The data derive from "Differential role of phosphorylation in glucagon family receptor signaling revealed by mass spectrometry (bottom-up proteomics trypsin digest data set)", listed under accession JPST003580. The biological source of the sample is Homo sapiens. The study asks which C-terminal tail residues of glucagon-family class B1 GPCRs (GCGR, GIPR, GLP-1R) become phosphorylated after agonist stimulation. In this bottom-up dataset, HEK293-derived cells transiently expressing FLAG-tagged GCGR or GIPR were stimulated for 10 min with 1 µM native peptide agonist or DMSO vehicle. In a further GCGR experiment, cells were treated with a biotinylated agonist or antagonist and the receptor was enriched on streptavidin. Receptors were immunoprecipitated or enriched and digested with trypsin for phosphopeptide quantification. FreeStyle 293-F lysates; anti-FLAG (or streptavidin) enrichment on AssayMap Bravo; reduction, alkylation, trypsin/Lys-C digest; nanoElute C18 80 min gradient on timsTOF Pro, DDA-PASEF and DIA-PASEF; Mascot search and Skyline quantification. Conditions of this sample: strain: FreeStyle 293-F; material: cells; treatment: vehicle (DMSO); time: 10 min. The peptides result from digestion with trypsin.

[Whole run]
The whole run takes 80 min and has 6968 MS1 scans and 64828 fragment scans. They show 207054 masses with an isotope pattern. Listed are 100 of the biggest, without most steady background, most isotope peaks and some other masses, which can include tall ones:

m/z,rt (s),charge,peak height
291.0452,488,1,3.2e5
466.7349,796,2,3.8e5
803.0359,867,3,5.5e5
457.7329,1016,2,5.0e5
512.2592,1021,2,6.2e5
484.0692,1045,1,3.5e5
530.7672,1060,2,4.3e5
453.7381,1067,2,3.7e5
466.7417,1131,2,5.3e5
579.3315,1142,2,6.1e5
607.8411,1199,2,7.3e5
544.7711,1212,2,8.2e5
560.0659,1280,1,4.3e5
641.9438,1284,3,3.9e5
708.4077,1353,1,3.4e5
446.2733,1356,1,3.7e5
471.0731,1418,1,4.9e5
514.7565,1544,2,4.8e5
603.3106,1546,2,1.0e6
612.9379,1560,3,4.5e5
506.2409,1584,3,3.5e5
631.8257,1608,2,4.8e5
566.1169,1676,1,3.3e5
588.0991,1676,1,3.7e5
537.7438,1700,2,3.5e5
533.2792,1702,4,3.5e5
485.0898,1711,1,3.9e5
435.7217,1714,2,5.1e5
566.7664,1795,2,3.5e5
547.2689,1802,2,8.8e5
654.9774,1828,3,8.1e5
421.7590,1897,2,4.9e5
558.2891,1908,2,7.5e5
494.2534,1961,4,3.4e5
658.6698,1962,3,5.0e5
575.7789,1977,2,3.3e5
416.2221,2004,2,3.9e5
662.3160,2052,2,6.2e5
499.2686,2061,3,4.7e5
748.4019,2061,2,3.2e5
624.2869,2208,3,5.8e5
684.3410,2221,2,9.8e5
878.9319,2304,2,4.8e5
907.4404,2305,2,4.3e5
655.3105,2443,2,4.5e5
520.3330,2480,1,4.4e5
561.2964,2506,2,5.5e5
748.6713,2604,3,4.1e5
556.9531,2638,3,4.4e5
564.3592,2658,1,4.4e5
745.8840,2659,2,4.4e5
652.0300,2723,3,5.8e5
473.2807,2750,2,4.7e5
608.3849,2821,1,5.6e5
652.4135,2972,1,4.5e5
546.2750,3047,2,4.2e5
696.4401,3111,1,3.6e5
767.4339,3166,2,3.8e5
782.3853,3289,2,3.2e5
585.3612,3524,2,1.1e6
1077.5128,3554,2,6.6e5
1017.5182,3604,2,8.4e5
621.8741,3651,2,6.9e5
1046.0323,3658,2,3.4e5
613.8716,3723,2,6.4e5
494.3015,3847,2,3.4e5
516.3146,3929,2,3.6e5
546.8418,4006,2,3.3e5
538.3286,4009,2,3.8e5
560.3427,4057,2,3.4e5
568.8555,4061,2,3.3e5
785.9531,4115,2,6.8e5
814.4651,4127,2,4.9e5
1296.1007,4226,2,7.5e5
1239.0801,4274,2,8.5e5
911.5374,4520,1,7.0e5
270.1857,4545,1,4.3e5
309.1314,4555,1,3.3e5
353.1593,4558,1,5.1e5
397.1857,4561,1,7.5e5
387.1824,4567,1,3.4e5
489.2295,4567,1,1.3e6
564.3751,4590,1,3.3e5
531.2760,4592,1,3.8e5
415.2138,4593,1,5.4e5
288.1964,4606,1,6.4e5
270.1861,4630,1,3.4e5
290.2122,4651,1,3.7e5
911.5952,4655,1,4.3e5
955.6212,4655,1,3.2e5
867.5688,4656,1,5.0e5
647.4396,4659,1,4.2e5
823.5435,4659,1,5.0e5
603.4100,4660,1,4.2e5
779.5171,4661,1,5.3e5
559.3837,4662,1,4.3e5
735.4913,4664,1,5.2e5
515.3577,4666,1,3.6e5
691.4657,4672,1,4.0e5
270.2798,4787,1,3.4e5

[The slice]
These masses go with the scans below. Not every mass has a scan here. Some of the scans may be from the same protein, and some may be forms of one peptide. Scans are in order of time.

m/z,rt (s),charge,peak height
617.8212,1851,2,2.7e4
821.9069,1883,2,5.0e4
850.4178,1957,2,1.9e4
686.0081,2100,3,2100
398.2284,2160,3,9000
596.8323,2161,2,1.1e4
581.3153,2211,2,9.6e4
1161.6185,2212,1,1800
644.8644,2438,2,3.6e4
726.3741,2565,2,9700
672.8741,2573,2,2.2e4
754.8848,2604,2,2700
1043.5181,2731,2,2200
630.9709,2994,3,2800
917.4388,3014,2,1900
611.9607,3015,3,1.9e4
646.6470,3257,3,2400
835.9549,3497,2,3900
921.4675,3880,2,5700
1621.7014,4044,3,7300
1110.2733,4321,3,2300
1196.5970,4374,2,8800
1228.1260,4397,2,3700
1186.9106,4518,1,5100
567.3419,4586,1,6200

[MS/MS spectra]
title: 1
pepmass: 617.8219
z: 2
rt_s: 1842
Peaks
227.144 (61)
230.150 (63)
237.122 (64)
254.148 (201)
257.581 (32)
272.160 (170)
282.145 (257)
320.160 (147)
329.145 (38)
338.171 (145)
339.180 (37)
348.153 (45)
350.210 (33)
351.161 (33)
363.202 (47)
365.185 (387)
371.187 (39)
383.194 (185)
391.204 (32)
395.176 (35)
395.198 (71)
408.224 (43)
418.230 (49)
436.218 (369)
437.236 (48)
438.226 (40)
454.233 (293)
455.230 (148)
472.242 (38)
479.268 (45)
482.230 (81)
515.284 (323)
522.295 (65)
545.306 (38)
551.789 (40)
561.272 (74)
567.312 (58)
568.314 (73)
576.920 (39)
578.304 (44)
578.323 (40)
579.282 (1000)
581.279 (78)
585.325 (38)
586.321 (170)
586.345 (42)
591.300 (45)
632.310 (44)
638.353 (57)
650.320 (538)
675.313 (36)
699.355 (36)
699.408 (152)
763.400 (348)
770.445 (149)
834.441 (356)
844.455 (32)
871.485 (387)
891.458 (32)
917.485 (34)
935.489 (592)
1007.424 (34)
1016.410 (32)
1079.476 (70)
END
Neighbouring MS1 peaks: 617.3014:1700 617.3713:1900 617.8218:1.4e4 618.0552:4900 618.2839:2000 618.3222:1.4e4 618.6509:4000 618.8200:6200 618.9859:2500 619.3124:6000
Candidate peptides:
- (cam)-EITALAPSTM(ox)K, 40%
- E(cam)ITALAPSTM(ox)K, 20%
Peak labels under the best match: 230.150 = y2-CH4SO; 272.160 = a2; 282.145 = b2-H2O; 383.194 = b3-H2O; 395.198 = y3; 418.230 = y4-CH4SO; 454.233 = b4-H2O; 472.242 = b4; 482.230 = y4; 515.284 = y5-CH4SO; 561.272 = y5-H2O; 567.312 = b5-H2O; 579.282 = y5; 585.325 = b5; 586.321 = y6-CH4SO; 632.310 = y6-H2O; 638.353 = b6-H2O; 650.320 = y6; 699.408 = y7-CH4SO; 763.400 = y7; 770.445 = y8-CH4SO; 834.441 = y8; 871.485 = y9-CH4SO; 917.485 = y9-H2O; 935.489 = y9

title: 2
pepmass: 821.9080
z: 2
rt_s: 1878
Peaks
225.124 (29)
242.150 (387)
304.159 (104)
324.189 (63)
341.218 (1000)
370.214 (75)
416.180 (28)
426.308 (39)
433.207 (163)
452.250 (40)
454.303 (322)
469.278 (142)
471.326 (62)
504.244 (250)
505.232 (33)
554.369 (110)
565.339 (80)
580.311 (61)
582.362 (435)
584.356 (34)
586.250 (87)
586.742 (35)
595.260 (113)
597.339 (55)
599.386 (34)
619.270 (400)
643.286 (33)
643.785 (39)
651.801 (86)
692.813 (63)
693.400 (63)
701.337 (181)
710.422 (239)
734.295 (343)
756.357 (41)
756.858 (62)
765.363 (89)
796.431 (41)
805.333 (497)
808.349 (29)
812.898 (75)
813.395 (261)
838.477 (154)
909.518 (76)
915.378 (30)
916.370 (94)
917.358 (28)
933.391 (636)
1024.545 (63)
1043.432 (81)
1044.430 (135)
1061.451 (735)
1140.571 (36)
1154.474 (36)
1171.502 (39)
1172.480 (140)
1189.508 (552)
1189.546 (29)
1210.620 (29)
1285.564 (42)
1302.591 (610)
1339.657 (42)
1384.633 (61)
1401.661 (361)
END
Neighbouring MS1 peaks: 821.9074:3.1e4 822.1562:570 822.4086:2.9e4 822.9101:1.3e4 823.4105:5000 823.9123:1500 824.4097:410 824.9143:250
Candidate peptides:
- IQVLQQQADDAEER, 99%
Peak labels: 225.124 = b2-NH3; 242.150 = b2; 304.159 = y2; 324.189 = b3-NH3; 341.218 = b3; 416.180 = y3-NH3; 426.308 = a4; 433.207 = y3; 454.303 = b4; 469.278 = int. QVLQ; 504.244 = y4; 554.369 = a5; 565.339 = b5-NH3; 582.362 = b5; 586.250 = y10-H2O^2; 586.742 = y10-NH3^2; 595.260 = y10^2; 619.270 = y5; 643.286 = y11-NH3^2; 643.785 = y11-NH3^2 isotope; 651.801 = y11^2; 692.813 = y12-NH3^2; 693.400 = b6-NH3; 701.337 = y12^2; 710.422 = b6; 734.295 = y6; 756.357 = y13-H2O^2; 756.858 = y13-NH3^2; 765.363 = y13^2; 805.333 = y7; 812.898 = p-H2O^2; 813.395 = p-NH3^2; 838.477 = b7; 909.518 = b8; 915.378 = y8-H2O; 916.370 = y8-NH3; 933.391 = y8; 1024.545 = b9; 1043.432 = y9-H2O; 1044.430 = y9-NH3; 1061.451 = y9; 1171.502 = y10-H2O; 1172.480 = y10-NH3; 1189.508 = y10; 1210.620 = b11; 1285.564 = y11-NH3; 1302.591 = y11; 1339.657 = b12; 1384.633 = y12-NH3; 1401.661 = y12

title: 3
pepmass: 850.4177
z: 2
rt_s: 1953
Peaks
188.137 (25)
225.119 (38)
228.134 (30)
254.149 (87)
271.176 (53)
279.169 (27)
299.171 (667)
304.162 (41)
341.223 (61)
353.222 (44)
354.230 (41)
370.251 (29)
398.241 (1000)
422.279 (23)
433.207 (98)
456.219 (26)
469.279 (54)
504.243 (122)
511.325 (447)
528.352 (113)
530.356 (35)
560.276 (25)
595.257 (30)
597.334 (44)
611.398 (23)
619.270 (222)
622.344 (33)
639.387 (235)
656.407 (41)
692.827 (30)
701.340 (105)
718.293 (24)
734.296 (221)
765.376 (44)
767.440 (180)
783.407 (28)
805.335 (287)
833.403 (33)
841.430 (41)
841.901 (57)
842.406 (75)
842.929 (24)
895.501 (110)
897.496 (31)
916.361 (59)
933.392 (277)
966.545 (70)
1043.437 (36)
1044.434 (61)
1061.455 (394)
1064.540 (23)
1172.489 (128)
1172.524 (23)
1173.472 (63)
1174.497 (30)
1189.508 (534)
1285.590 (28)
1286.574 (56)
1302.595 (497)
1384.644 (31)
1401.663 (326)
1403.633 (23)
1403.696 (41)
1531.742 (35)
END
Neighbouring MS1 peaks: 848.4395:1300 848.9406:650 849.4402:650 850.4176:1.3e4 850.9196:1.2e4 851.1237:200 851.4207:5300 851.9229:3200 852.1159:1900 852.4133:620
Relative to scan 2, this peptide measures about 57.02 Da heavier. Shared peaks include that scan's y8, y9, y10, y10^2, y11, y12, y12^2 and y13^2. Shifted by that mass: that scan's b2 to 299.171, b3 to 398.241, b4 to 511.325, b5 to 639.387, b6 to 767.440.
Candidate peptides:
- (cam)-IQVLQQQADDAEER, 90%
Peak labels: 228.134 = int. QV; 271.176 = a2; 299.171 = b2; 304.162 = y2; 370.251 = a3; 398.241 = b3; 433.207 = y3; 456.219 = int. QQQA; 469.279 = int. QVLQ; 504.243 = y4; 511.325 = b4; 595.257 = y10^2; 619.270 = y5; 639.387 = b5; 692.827 = y12-NH3^2; 701.340 = y12^2; 734.296 = y6; 765.376 = y13^2; 767.440 = b6; 805.335 = y7; 841.901 = p-NH3^2; 842.406 = p-NH3^2 isotope; 895.501 = b7; 916.361 = y8-NH3; 933.392 = y8; 966.545 = b8; 1043.437 = y9-H2O; 1044.434 = y9-NH3; 1061.455 = y9; 1064.540 = b9-NH3; 1172.489 = y10-NH3; 1189.508 = y10; 1302.595 = y11; 1384.644 = y12-NH3; 1401.663 = y12

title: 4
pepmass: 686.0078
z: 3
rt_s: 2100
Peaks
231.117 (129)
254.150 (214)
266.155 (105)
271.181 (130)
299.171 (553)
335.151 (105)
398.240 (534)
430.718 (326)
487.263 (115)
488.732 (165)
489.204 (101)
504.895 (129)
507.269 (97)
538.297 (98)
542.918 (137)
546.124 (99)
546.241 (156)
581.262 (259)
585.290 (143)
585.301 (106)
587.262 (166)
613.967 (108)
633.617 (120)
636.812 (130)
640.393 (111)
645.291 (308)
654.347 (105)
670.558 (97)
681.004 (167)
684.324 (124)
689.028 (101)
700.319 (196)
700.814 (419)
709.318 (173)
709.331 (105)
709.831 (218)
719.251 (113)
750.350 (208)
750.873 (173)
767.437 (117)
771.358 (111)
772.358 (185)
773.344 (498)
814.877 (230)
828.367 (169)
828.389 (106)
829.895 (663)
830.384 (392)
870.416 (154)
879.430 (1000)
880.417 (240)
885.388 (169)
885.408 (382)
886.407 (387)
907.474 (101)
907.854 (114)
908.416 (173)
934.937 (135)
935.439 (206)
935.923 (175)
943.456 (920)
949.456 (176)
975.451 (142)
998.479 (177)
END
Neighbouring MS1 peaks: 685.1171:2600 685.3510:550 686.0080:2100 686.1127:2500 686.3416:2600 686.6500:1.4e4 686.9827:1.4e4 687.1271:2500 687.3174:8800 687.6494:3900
Relative to scan 3, the neutral mass is about 356.18 Da heavier. The peaks in common include that scan's b2, b3 and b6. Shifted by that mass, divided by the ion's charge: scan 3's y5 to 975.451 (y8 here), y10^2 to 773.344 (y13^2 here), y12^2 to 879.430 (y15^2 here), y13^2 to 943.456 (y16^2 here).
Candidate peptides:
- (cam)-IQVLQQQADDAEERAER, 85%
Peak labels: 266.155 = y4^2; 271.181 = a2; 299.171 = b2; 398.240 = b3; 430.718 = y7^2; 581.262 = y10^2; 645.291 = y11^2; 700.319 = y12-H2O^2; 700.814 = y12-NH3^2; 709.318 = y12^2; 767.437 = b6; 772.358 = y6-NH3; 773.344 = y13^2; 829.895 = y14^2; 870.416 = y15-H2O^2; 879.430 = y15^2; 934.937 = y16-NH3^2; 935.439 = y16-NH3^2 isotope; 943.456 = y16^2; 975.451 = y8

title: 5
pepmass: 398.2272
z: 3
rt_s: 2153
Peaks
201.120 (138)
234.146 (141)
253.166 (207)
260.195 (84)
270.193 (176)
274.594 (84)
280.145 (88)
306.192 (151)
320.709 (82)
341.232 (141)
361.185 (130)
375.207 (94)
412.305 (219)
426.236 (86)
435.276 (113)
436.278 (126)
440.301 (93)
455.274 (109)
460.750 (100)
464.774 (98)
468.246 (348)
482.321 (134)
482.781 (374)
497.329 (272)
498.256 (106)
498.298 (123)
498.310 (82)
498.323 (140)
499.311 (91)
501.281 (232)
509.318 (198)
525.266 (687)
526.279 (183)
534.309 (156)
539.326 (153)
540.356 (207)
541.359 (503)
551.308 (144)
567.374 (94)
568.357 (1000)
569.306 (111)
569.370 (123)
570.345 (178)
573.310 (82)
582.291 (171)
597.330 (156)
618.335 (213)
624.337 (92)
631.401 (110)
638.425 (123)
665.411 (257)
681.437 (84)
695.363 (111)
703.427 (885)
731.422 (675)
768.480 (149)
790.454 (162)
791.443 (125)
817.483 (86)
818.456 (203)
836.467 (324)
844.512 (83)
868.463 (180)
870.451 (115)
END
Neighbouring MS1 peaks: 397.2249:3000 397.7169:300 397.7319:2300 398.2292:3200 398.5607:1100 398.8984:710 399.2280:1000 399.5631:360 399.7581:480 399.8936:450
Candidate peptides:
- DIIRAVGAYSK, 99%
Peak labels: 201.120 = a2; 234.146 = y2; 426.236 = y8^2; 468.246 = y4; 482.781 = y9^2; 498.298 = b4; 525.266 = y5; 539.326 = y10^2; 624.337 = y6; 695.363 = y7

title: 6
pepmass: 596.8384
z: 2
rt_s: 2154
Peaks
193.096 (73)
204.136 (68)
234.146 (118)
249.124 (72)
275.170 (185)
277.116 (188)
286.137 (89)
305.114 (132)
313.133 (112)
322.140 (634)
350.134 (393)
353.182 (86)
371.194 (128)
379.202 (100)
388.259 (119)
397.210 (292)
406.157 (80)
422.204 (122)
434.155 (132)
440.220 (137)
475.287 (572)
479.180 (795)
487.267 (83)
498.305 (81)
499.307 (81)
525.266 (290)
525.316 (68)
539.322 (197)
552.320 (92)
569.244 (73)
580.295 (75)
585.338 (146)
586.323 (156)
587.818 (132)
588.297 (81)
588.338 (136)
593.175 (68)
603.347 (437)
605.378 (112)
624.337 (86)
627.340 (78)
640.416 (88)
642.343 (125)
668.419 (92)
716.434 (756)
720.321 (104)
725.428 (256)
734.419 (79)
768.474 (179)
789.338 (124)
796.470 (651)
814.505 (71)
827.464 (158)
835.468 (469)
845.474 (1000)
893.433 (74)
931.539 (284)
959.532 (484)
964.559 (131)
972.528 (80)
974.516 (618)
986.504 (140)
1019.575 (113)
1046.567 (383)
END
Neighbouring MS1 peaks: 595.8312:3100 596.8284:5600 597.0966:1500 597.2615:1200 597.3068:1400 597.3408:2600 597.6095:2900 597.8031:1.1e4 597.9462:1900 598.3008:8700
Same neutral mass as scan 5, in a different charge state and at about the same time. The peaks in common include that scan's b4, y2, y5, y6 and y10^2.
Candidate peptides:
- DIIRAVGAYSK, 99%
Peak labels: 234.146 = y2; 322.140 = int. AYS; 379.202 = y3-H2O; 397.210 = y3; 498.305 = b4; 525.266 = y5; 539.322 = y10^2; 552.320 = b5-NH3; 624.337 = y6; 725.428 = b7; 768.474 = a8; 796.470 = b8; 931.539 = a9; 959.532 = b9; 964.559 = y9; 1046.567 = b10

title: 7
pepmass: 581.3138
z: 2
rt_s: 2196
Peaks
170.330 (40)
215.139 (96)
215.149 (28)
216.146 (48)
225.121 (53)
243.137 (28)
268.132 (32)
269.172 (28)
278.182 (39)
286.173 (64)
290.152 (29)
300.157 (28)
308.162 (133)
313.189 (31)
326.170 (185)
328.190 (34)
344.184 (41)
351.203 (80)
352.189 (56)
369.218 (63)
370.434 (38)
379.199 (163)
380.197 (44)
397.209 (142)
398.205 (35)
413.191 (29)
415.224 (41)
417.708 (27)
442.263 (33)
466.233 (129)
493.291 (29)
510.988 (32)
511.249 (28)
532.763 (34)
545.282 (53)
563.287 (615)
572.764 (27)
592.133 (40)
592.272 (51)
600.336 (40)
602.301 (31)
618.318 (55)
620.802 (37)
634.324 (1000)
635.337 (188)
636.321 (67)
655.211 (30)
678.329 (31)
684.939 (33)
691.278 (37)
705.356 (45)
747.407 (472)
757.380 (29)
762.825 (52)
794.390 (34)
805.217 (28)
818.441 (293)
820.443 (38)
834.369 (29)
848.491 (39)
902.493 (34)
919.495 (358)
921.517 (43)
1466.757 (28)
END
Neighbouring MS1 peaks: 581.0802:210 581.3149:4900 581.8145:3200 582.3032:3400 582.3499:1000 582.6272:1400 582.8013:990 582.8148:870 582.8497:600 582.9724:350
Candidate peptides:
- EITALAPSTMK, 99%
Peak labels: 215.139 = a2; 225.121 = b2-H2O; 243.137 = b2; 326.170 = b3-H2O; 344.184 = b3; 379.199 = y3; 397.209 = b4-H2O; 415.224 = b4; 466.233 = y4; 545.282 = y5-H2O; 563.287 = y5; 634.324 = y6; 747.407 = y7; 818.441 = y8; 919.495 = y9

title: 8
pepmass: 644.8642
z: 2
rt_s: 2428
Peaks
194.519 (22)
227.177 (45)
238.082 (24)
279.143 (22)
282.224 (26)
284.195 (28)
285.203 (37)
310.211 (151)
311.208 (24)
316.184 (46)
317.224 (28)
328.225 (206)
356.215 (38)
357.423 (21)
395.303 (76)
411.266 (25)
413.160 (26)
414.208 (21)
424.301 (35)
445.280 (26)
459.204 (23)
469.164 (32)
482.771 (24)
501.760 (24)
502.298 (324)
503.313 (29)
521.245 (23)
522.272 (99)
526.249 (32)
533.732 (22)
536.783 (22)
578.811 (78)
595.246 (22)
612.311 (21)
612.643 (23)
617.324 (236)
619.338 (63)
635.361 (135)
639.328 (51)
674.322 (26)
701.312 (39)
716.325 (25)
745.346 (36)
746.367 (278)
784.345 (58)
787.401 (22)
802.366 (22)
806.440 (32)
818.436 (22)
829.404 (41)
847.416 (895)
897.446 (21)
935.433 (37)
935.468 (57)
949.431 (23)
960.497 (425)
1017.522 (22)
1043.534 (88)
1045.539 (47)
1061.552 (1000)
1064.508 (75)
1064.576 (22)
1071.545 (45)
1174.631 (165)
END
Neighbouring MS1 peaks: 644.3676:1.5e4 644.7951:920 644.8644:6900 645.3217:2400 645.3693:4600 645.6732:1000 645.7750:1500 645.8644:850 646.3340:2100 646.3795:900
Candidate peptides: not identified

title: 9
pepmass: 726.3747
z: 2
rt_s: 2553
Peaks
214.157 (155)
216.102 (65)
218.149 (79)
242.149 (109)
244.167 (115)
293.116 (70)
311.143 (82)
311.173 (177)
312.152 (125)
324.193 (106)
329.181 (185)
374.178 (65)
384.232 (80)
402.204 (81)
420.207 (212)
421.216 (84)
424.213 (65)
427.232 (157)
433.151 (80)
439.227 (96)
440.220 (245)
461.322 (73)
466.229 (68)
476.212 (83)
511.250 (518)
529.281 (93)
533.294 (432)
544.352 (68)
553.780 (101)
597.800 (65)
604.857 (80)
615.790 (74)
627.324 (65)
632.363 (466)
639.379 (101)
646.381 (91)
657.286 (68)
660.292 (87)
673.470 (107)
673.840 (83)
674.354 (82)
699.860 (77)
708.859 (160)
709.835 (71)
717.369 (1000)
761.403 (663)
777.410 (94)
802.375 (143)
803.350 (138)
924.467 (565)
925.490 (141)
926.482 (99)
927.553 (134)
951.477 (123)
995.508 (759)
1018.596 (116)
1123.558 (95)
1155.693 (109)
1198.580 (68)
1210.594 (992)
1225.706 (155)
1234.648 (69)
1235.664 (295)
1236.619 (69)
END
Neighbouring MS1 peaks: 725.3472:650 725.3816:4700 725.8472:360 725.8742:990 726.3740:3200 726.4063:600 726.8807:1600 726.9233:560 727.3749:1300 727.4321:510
Candidate peptides:
- QISQAYEVLSDAK, 99%
Peak labels: 214.157 = a2; 218.149 = y2; 242.149 = b2; 311.173 = b3-H2O; 312.152 = b3-NH3; 329.181 = b3; 402.204 = y4-H2O; 420.207 = y4; 439.227 = b4-H2O; 440.220 = b4-NH3; 511.250 = b5-NH3; 533.294 = y5; 632.363 = y6; 717.369 = p-H2O^2; 761.403 = y7; 802.375 = b7-H2O; 803.350 = b7-NH3; 924.467 = y8; 995.508 = y9; 1123.558 = y10; 1210.594 = y11

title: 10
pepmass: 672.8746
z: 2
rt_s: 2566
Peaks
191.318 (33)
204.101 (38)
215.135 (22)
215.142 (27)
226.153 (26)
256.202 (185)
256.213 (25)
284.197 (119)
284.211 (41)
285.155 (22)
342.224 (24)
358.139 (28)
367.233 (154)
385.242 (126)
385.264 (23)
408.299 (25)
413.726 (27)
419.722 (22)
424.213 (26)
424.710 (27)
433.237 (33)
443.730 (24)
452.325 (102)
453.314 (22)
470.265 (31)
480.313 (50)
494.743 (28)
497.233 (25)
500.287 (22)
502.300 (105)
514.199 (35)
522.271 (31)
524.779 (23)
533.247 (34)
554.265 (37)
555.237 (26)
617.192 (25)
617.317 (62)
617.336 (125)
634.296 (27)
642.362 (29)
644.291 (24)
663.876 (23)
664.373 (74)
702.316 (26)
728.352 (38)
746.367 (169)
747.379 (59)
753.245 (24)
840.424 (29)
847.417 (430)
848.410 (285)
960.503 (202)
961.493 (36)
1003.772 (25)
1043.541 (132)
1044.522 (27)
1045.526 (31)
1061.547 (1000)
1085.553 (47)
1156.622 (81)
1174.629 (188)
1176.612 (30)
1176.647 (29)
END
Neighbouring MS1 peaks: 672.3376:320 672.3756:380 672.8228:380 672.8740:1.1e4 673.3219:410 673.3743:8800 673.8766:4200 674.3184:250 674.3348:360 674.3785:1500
Candidate peptides:
- (cam)-LLTLTQSAQGQK, 30%
- (cam)-LLTTLQSAQGQK, 10%
Peak labels under the best match: 215.135 = int. LT; 256.202 = a2; 284.197 = b2; 367.233 = b3-H2O; 385.242 = b3; 424.213 = y8^2; 480.313 = b4-H2O; 522.271 = y10-H2O^2; 728.352 = y7-H2O; 746.367 = y7; 847.417 = y8; 960.503 = y9; 1043.541 = y10-H2O; 1044.522 = y10-NH3; 1045.526 = y10-NH3 isotope; 1061.547 = y10; 1156.622 = y11-H2O; 1174.629 = y11

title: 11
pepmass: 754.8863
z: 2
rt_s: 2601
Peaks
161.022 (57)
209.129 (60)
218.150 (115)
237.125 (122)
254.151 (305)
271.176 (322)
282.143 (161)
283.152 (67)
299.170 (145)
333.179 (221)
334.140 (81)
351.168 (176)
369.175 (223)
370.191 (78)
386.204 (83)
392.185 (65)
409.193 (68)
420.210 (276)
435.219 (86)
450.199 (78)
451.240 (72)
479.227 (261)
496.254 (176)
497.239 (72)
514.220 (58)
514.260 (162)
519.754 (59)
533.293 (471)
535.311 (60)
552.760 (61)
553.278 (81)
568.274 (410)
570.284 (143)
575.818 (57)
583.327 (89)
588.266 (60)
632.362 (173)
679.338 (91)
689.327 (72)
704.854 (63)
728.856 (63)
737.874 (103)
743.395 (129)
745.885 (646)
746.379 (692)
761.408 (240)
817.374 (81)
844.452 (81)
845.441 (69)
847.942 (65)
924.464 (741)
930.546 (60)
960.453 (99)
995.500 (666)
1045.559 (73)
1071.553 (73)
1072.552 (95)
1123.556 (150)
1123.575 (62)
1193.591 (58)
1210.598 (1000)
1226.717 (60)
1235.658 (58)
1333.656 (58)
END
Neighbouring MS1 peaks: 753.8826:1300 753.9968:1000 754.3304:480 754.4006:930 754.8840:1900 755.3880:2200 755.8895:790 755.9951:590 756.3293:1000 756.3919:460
Against scan 9, the neutral mass is about 57.02 Da heavier. The peaks in common include scan 9's y4, y5, y6, y7, y8, y9, y10 and y11. Moved by the same mass: scan 9's b2 to 299.170, b3 to 386.204.
Candidate peptides:
- (cam)-QISQAYEVLSDAK, 60%
Peak labels: 218.150 = y2; 271.176 = a2; 282.143 = b2-NH3; 299.170 = b2; 333.179 = y3; 369.175 = b3-NH3; 386.204 = b3; 392.185 = int. YEV; 420.210 = y4; 450.199 = int. SQAY; 496.254 = b4-H2O; 497.239 = b4-NH3; 514.260 = b4; 533.293 = y5; 553.278 = y10-H2O^2; 568.274 = b5-NH3; 632.362 = y6; 743.395 = y7-H2O; 745.885 = p-H2O^2; 746.379 = p-NH3^2; 761.408 = y7; 924.464 = y8; 995.500 = y9; 1071.553 = b9-H2O; 1072.552 = b9-NH3; 1123.556 = y10; 1193.591 = y11-NH3; 1210.598 = y11

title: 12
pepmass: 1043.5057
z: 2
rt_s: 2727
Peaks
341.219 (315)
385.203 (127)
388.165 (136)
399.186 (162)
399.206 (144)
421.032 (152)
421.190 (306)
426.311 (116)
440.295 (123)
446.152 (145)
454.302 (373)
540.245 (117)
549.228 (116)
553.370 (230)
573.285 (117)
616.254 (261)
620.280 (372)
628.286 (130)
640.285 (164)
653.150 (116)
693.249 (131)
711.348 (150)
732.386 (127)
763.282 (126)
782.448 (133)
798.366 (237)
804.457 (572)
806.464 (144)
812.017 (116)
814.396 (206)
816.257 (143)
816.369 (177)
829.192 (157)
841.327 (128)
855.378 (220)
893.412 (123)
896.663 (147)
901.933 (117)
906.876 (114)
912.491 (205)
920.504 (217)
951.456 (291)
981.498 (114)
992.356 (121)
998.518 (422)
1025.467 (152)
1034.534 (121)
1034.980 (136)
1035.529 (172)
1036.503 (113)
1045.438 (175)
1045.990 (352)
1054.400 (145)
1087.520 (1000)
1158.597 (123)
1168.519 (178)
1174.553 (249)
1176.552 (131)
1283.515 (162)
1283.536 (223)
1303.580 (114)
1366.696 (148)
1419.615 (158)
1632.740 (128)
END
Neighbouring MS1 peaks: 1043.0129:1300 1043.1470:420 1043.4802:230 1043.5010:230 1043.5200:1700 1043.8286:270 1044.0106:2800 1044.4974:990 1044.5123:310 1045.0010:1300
Candidate peptides:
- ALVGLVN(deam)DESPEIQAQC(cam)NK, 45%
- ALVGLVNDESPEIQAQC(cam)NK isolated at M+1, 40%
Peak labels under the best match: 341.219 = b4; 421.190 = y3; 426.311 = a5; 454.302 = b5; 553.370 = b6; 620.280 = y5; 893.412 = y16-NH3^2; 901.933 = y16^2; 951.456 = y17^2; 981.498 = b10-H2O; 1034.980 = p-NH3^2; 1087.520 = y9; 1174.553 = y10; 1303.580 = y11; 1632.740 = y14

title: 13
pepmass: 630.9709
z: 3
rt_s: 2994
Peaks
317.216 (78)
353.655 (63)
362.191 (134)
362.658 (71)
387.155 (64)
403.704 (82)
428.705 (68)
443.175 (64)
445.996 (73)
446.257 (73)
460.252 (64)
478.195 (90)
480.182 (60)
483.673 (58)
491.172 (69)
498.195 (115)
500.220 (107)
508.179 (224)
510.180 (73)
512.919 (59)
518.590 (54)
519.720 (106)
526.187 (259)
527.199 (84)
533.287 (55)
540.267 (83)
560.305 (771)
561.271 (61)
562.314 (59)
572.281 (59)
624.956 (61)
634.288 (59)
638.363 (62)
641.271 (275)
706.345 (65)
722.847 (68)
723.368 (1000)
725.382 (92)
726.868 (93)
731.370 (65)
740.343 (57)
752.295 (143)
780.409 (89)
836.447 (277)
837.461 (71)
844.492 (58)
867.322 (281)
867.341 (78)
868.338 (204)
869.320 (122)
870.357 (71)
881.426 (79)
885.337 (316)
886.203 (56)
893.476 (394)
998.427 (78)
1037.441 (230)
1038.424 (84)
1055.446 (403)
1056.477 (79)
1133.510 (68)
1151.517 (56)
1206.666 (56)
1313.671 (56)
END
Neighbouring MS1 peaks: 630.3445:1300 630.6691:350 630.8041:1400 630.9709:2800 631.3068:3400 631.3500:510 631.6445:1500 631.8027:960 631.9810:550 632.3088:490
Candidate peptides:
- EDSH(cam)PFDLGLYNEAVK, 70%
- ED(cam)SHPFDLGLYNEAVK, 10%
- (cam)-EDSHPFDLGLYNEAVK, 5%
Peak labels under the best match: 317.216 = y3; 362.191 = y6^2; 443.175 = b7^2; 446.257 = y4; 478.195 = int. YNEA; 498.195 = a4; 508.179 = b4-H2O; 526.187 = b4; 560.305 = y5; 624.956 = p-H2O^3; 706.345 = y6-NH3; 723.368 = y6; 752.295 = b6-H2O; 780.409 = y13^2; 836.447 = y7; 867.322 = b7-H2O; 881.426 = y15^2; 885.337 = b7; 893.476 = y8; 998.427 = b8; 1037.441 = b9-H2O; 1055.446 = b9

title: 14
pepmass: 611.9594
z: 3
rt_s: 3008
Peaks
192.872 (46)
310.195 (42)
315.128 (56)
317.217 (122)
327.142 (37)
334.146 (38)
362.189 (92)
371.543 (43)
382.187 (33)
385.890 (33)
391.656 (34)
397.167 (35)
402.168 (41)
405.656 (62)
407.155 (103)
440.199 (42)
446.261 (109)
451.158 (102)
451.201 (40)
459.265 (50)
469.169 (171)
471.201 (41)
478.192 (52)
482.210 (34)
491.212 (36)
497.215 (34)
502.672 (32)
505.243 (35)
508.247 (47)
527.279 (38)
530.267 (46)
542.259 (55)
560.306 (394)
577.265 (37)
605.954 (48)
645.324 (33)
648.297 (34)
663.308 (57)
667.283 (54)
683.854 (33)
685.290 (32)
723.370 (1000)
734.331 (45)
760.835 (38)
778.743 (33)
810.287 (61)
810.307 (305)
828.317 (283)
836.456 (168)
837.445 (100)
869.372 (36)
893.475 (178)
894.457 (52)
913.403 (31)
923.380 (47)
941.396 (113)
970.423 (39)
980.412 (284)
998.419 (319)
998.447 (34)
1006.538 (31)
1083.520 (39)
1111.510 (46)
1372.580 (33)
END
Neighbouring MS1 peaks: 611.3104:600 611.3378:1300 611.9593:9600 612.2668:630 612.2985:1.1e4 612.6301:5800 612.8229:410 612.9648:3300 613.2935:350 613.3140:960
Candidate peptides:
- EDSHPFDLGLYNEAVK, 99%
Peak labels: 315.128 = int. NEA; 317.217 = y3; 362.189 = y6^2; 382.187 = int. HPF; 405.656 = b7-H2O^2; 407.155 = int. YNE; 446.261 = y4; 451.158 = b4-H2O; 469.169 = b4; 471.201 = b8^2; 478.192 = int. YNEA; 497.215 = int. HPFD; 560.306 = y5; 605.954 = p-H2O^3; 723.370 = y6; 810.307 = b7-H2O; 828.317 = b7; 836.456 = y7; 893.475 = y8; 913.403 = a8; 923.380 = b8-H2O; 941.396 = b8; 970.423 = a9; 980.412 = b9-H2O; 998.419 = b9; 1083.520 = a10; 1111.510 = b10

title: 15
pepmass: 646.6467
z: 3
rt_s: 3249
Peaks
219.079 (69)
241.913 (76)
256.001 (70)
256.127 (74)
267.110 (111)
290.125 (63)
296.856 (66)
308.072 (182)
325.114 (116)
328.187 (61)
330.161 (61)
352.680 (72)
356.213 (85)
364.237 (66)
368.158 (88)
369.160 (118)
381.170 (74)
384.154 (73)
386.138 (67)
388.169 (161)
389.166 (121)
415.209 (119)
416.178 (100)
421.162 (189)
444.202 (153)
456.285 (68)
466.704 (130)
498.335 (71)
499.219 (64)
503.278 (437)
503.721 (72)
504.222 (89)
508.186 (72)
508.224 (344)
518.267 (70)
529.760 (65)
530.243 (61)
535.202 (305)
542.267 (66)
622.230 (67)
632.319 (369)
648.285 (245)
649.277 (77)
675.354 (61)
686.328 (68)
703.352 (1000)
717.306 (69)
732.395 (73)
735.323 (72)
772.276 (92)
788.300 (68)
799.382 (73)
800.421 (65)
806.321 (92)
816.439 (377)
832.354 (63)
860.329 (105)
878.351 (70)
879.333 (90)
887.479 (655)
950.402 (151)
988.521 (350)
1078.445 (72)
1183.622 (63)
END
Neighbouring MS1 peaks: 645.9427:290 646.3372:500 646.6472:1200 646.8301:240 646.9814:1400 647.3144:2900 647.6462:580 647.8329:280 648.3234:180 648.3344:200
Candidate peptides:
- (cam)-AVC(cam)M(ox)LSNTTAIAEAWAR, 70%
Peak labels: 308.072 = int. C(cam)M(ox); 388.169 = b3; 415.209 = y3-NH3; 421.162 = int. C(cam)M(ox)L; 503.278 = y4; 535.202 = b4; 632.319 = y5; 648.285 = b5; 686.328 = y6-NH3; 703.352 = y6; 717.306 = b6-H2O; 735.323 = b6; 816.439 = y7; 887.479 = y8; 950.402 = b8; 988.521 = y9

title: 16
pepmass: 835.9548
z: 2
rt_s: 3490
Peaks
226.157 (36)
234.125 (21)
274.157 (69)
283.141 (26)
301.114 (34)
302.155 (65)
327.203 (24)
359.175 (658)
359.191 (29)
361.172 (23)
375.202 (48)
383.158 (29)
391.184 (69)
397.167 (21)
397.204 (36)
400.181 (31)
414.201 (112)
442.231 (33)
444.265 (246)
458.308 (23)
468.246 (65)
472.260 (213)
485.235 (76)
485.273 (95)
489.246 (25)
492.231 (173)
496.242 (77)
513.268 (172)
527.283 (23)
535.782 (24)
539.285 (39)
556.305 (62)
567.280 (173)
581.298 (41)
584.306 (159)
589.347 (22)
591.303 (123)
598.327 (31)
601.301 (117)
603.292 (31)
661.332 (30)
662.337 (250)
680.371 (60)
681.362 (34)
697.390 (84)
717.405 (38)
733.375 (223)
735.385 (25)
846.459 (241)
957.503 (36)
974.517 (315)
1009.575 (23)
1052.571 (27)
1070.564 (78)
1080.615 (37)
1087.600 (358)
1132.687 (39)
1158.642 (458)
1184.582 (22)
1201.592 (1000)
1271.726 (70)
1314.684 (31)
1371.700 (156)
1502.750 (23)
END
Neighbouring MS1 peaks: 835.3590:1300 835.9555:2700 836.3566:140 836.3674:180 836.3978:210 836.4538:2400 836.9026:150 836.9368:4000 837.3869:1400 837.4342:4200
Candidate peptides:
- VADNLAIQLAAVTEDK, 99%
Peak labels: 301.114 = int. ADN; 383.158 = b4-NH3; 391.184 = y3; 400.181 = b4; 414.201 = int. ADNL; 485.273 = a5; 492.231 = y4; 496.242 = b5-NH3; 513.268 = b5; 567.280 = b6-NH3; 584.306 = b6; 591.303 = y5; 662.337 = y6; 697.390 = b7; 733.375 = y7; 846.459 = y8; 974.517 = y9; 1009.575 = b10; 1080.615 = b11; 1087.600 = y10; 1158.642 = y11; 1271.726 = y12
Probable co-eluting peptide: NFINNPLAQADWAAK/2 at m/z 836.93, with 375.202 = b3; 489.246 = b4; 603.292 = b5; 661.332 = y6; 1070.564 = y10

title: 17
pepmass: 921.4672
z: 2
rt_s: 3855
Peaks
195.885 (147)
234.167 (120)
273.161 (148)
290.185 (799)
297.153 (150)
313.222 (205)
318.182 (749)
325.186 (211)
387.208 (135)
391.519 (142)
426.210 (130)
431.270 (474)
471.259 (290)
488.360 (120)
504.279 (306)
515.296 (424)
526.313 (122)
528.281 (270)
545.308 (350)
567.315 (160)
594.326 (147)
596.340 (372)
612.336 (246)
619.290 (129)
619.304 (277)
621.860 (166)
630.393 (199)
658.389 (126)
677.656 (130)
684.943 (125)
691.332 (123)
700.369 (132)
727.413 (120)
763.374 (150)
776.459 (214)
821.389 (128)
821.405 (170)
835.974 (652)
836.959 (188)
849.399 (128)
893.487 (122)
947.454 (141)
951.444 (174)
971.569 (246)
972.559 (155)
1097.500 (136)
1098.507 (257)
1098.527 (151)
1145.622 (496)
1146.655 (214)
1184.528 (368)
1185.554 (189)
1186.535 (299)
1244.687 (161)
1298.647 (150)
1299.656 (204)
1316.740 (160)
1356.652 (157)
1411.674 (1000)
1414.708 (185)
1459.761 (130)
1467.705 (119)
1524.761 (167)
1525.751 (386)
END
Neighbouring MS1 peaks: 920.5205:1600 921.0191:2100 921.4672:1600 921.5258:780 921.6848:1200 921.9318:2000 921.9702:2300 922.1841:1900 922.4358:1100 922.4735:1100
Candidate peptides:
- (cam)-LFIGGLSFETTDESLR, 70%
Peak labels: 290.185 = a2; 318.182 = b2; 431.270 = b3; 504.279 = y4; 545.308 = b5; 619.304 = y5; 658.389 = b6; 727.413 = b7-H2O; 821.405 = y7; 1097.500 = y9; 1184.528 = y10; 1411.674 = y13; 1467.705 = b13; 1524.761 = y14

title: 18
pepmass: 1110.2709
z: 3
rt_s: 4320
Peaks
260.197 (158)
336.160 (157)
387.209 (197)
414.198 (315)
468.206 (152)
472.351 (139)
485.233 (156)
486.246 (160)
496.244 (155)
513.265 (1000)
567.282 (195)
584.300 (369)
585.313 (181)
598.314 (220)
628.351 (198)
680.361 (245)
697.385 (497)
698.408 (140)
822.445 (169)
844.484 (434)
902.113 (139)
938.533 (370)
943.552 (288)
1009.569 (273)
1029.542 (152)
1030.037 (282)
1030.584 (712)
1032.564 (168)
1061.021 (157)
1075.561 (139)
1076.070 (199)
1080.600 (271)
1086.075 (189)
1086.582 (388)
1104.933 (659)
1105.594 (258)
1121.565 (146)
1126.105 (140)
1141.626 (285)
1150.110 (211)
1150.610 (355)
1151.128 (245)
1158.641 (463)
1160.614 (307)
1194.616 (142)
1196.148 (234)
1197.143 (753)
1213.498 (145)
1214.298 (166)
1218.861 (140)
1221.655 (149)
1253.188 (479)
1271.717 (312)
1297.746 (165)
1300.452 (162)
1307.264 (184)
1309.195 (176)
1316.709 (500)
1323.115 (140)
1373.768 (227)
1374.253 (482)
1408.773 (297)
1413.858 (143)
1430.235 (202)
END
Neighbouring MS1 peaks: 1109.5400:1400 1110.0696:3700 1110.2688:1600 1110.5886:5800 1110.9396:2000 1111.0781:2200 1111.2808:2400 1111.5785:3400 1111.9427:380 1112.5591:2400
Against scan 16, this peptide measures about 1657.90 Da heavier. The peaks in common include scan 16's b5, b6, b7, b10 and b11.
Candidate peptides:
- VADNLAIQLAAVTEDKYEILQSVDDAAIVIK, 90%
Peak labels: 260.197 = y2; 414.198 = int. ADNL; 472.351 = y4; 496.244 = b5-NH3; 513.265 = b5; 567.282 = b6-NH3; 584.300 = b6; 680.361 = b7-NH3; 697.385 = b7; 844.484 = y8; 938.533 = b9; 943.552 = y9; 1009.569 = b10; 1029.542 = b19^2; 1030.037 = b19^2 isotope; 1030.584 = y10; 1075.561 = y19^2; 1076.070 = y19^2 isotope; 1080.600 = b11; 1086.075 = b20^2; 1086.582 = b20^2 isotope; 1141.626 = y11-NH3; 1150.110 = b21^2; 1150.610 = b21^2 isotope; 1158.641 = y11; 1160.614 = y21^2; 1196.148 = y22^2; 1271.717 = y12; 1316.709 = y24^2; 1408.773 = y26^2

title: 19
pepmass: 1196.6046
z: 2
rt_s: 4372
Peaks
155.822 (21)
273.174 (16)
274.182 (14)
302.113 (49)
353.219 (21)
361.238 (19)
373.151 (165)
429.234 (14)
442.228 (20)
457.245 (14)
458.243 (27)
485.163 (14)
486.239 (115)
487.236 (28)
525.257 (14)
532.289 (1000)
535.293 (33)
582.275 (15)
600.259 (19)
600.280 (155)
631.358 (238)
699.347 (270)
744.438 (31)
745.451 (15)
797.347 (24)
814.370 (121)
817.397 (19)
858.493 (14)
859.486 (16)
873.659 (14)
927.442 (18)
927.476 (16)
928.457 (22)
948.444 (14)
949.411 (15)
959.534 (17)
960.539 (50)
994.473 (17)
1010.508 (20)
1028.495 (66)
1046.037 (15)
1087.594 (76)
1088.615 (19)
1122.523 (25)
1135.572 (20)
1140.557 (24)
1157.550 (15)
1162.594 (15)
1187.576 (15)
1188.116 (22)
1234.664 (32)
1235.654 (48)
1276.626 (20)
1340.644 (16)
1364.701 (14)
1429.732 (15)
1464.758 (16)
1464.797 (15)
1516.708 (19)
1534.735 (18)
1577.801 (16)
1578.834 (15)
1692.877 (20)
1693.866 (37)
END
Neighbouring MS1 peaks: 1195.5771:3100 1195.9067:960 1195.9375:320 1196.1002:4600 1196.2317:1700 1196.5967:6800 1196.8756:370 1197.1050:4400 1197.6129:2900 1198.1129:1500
Candidate peptides:
- FDGALN(-nh3)VDLTEFQTNLVPYPR, 65%
Peak labels: 302.113 = b3-H2O; 373.151 = b4-H2O; 429.234 = int. VDLT; 457.245 = int. QTNL; 486.239 = b5-H2O; 532.289 = y4; 631.358 = y5; 744.438 = y6; 797.347 = b8-H2O; 858.493 = y7; 928.457 = b9; 959.534 = y8; 1087.594 = y9; 1187.576 = p-H2O^2; 1234.664 = y10; 1464.758 = y12; 1516.708 = b14-H2O; 1534.735 = b14; 1577.801 = y13; 1692.877 = y14; 1693.866 = y14 isotope

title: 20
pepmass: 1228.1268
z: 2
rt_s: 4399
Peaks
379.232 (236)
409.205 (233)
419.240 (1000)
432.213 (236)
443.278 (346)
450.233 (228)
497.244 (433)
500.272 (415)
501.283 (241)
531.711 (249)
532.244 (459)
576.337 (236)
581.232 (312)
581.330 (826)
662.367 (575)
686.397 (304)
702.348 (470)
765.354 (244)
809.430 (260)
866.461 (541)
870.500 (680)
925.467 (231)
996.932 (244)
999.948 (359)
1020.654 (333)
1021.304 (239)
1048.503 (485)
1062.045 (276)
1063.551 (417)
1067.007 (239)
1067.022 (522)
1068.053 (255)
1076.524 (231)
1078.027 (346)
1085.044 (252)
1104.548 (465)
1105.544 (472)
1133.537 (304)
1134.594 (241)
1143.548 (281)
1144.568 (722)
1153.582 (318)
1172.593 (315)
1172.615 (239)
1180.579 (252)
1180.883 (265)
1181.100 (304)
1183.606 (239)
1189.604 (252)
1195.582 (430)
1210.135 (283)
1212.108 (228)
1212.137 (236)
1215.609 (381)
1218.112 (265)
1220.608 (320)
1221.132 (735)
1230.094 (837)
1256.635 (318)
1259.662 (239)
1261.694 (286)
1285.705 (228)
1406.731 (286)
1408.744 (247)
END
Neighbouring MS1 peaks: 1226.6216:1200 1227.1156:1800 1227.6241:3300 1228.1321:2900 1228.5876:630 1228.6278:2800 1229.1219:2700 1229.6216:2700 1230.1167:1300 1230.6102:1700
Candidate peptides:
- TIDIGVVTAEEALNYGFSGVMLR, 90%
Peak labels: 419.240 = y3; 500.272 = b5; 501.283 = y4-NH3; 581.330 = b6-H2O; 662.367 = y6; 809.430 = y7; 866.461 = y8; 870.500 = b9; 1063.551 = y20^2; 1143.548 = y10; 1256.635 = y11; 1408.744 = b14-H2O

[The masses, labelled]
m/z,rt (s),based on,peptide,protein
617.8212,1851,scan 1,(cam)-EITALAPSTM(ox)K (only a guess),"ACTG1 (or a close relative), if the peptide is right"
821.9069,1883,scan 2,IQVLQQQADDAEER,TPM3 (or a close relative)
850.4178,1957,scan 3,(cam)-IQVLQQQADDAEER,TPM3 (or a close relative)
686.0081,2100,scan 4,(cam)-IQVLQQQADDAEERAER,TPM3 (or a close relative)
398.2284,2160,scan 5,DIIRAVGAYSK,"Protease 1 (P15636) of Achromobacter lyticus, a contaminant"
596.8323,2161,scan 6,DIIRAVGAYSK,"Protease 1 (P15636) of Achromobacter lyticus, a contaminant"
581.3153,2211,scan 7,EITALAPSTMK,ACTG1 (or a close relative)
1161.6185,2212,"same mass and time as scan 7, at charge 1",EITALAPSTMK,ACTG1 (or a close relative)
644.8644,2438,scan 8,unknown,-
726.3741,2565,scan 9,QISQAYEVLSDAK,DNAJA1
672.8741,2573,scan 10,(cam)-LLTLTQSAQGQK (only a guess),-
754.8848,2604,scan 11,(cam)-QISQAYEVLSDAK (uncertain),"DNAJA1, if the peptide is right"
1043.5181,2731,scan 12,ALVGLVN(deam)DESPEIQAQC(cam)NK (uncertain),TTI1
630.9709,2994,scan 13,EDSH(cam)PFDLGLYNEAVK (site uncertain),RPA3
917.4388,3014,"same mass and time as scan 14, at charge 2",EDSHPFDLGLYNEAVK,RPA3
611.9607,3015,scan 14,EDSHPFDLGLYNEAVK,RPA3
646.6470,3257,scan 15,(cam)-AVC(cam)M(ox)LSNTTAIAEAWAR (uncertain),"TUBA1A (or a close relative), if the peptide is right"
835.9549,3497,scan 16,VADNLAIQLAAVTEDK,ILF3
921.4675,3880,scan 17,(cam)-LFIGGLSFETTDESLR (uncertain),"HNRNPA1 (or a close relative), if the peptide is right"
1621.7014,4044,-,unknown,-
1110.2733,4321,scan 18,VADNLAIQLAAVTEDKYEILQSVDDAAIVIK,ILF3
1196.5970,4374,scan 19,FDGALN(-nh3)VDLTEFQTNLVPYPR (uncertain),"TUBA1A (or a close relative), if the peptide is right"
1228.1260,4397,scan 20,TIDIGVVTAEEALNYGFSGVMLR,NDUFS2
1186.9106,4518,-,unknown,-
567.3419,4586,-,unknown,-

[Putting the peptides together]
- Scans 2, 3 and 4: 2 peptides of Isoform 2 of Tropomyosin alpha-3 chain (TPM3, P06753-2). These scans cover residues 14-30 of its 248 residues. Each could also come from a close relative.
- Scans 16 and 18: 2 peptides of Interleukin enhancer-binding factor 3 (ILF3, Q12906). These scans cover residues 128-158 of its 894 residues.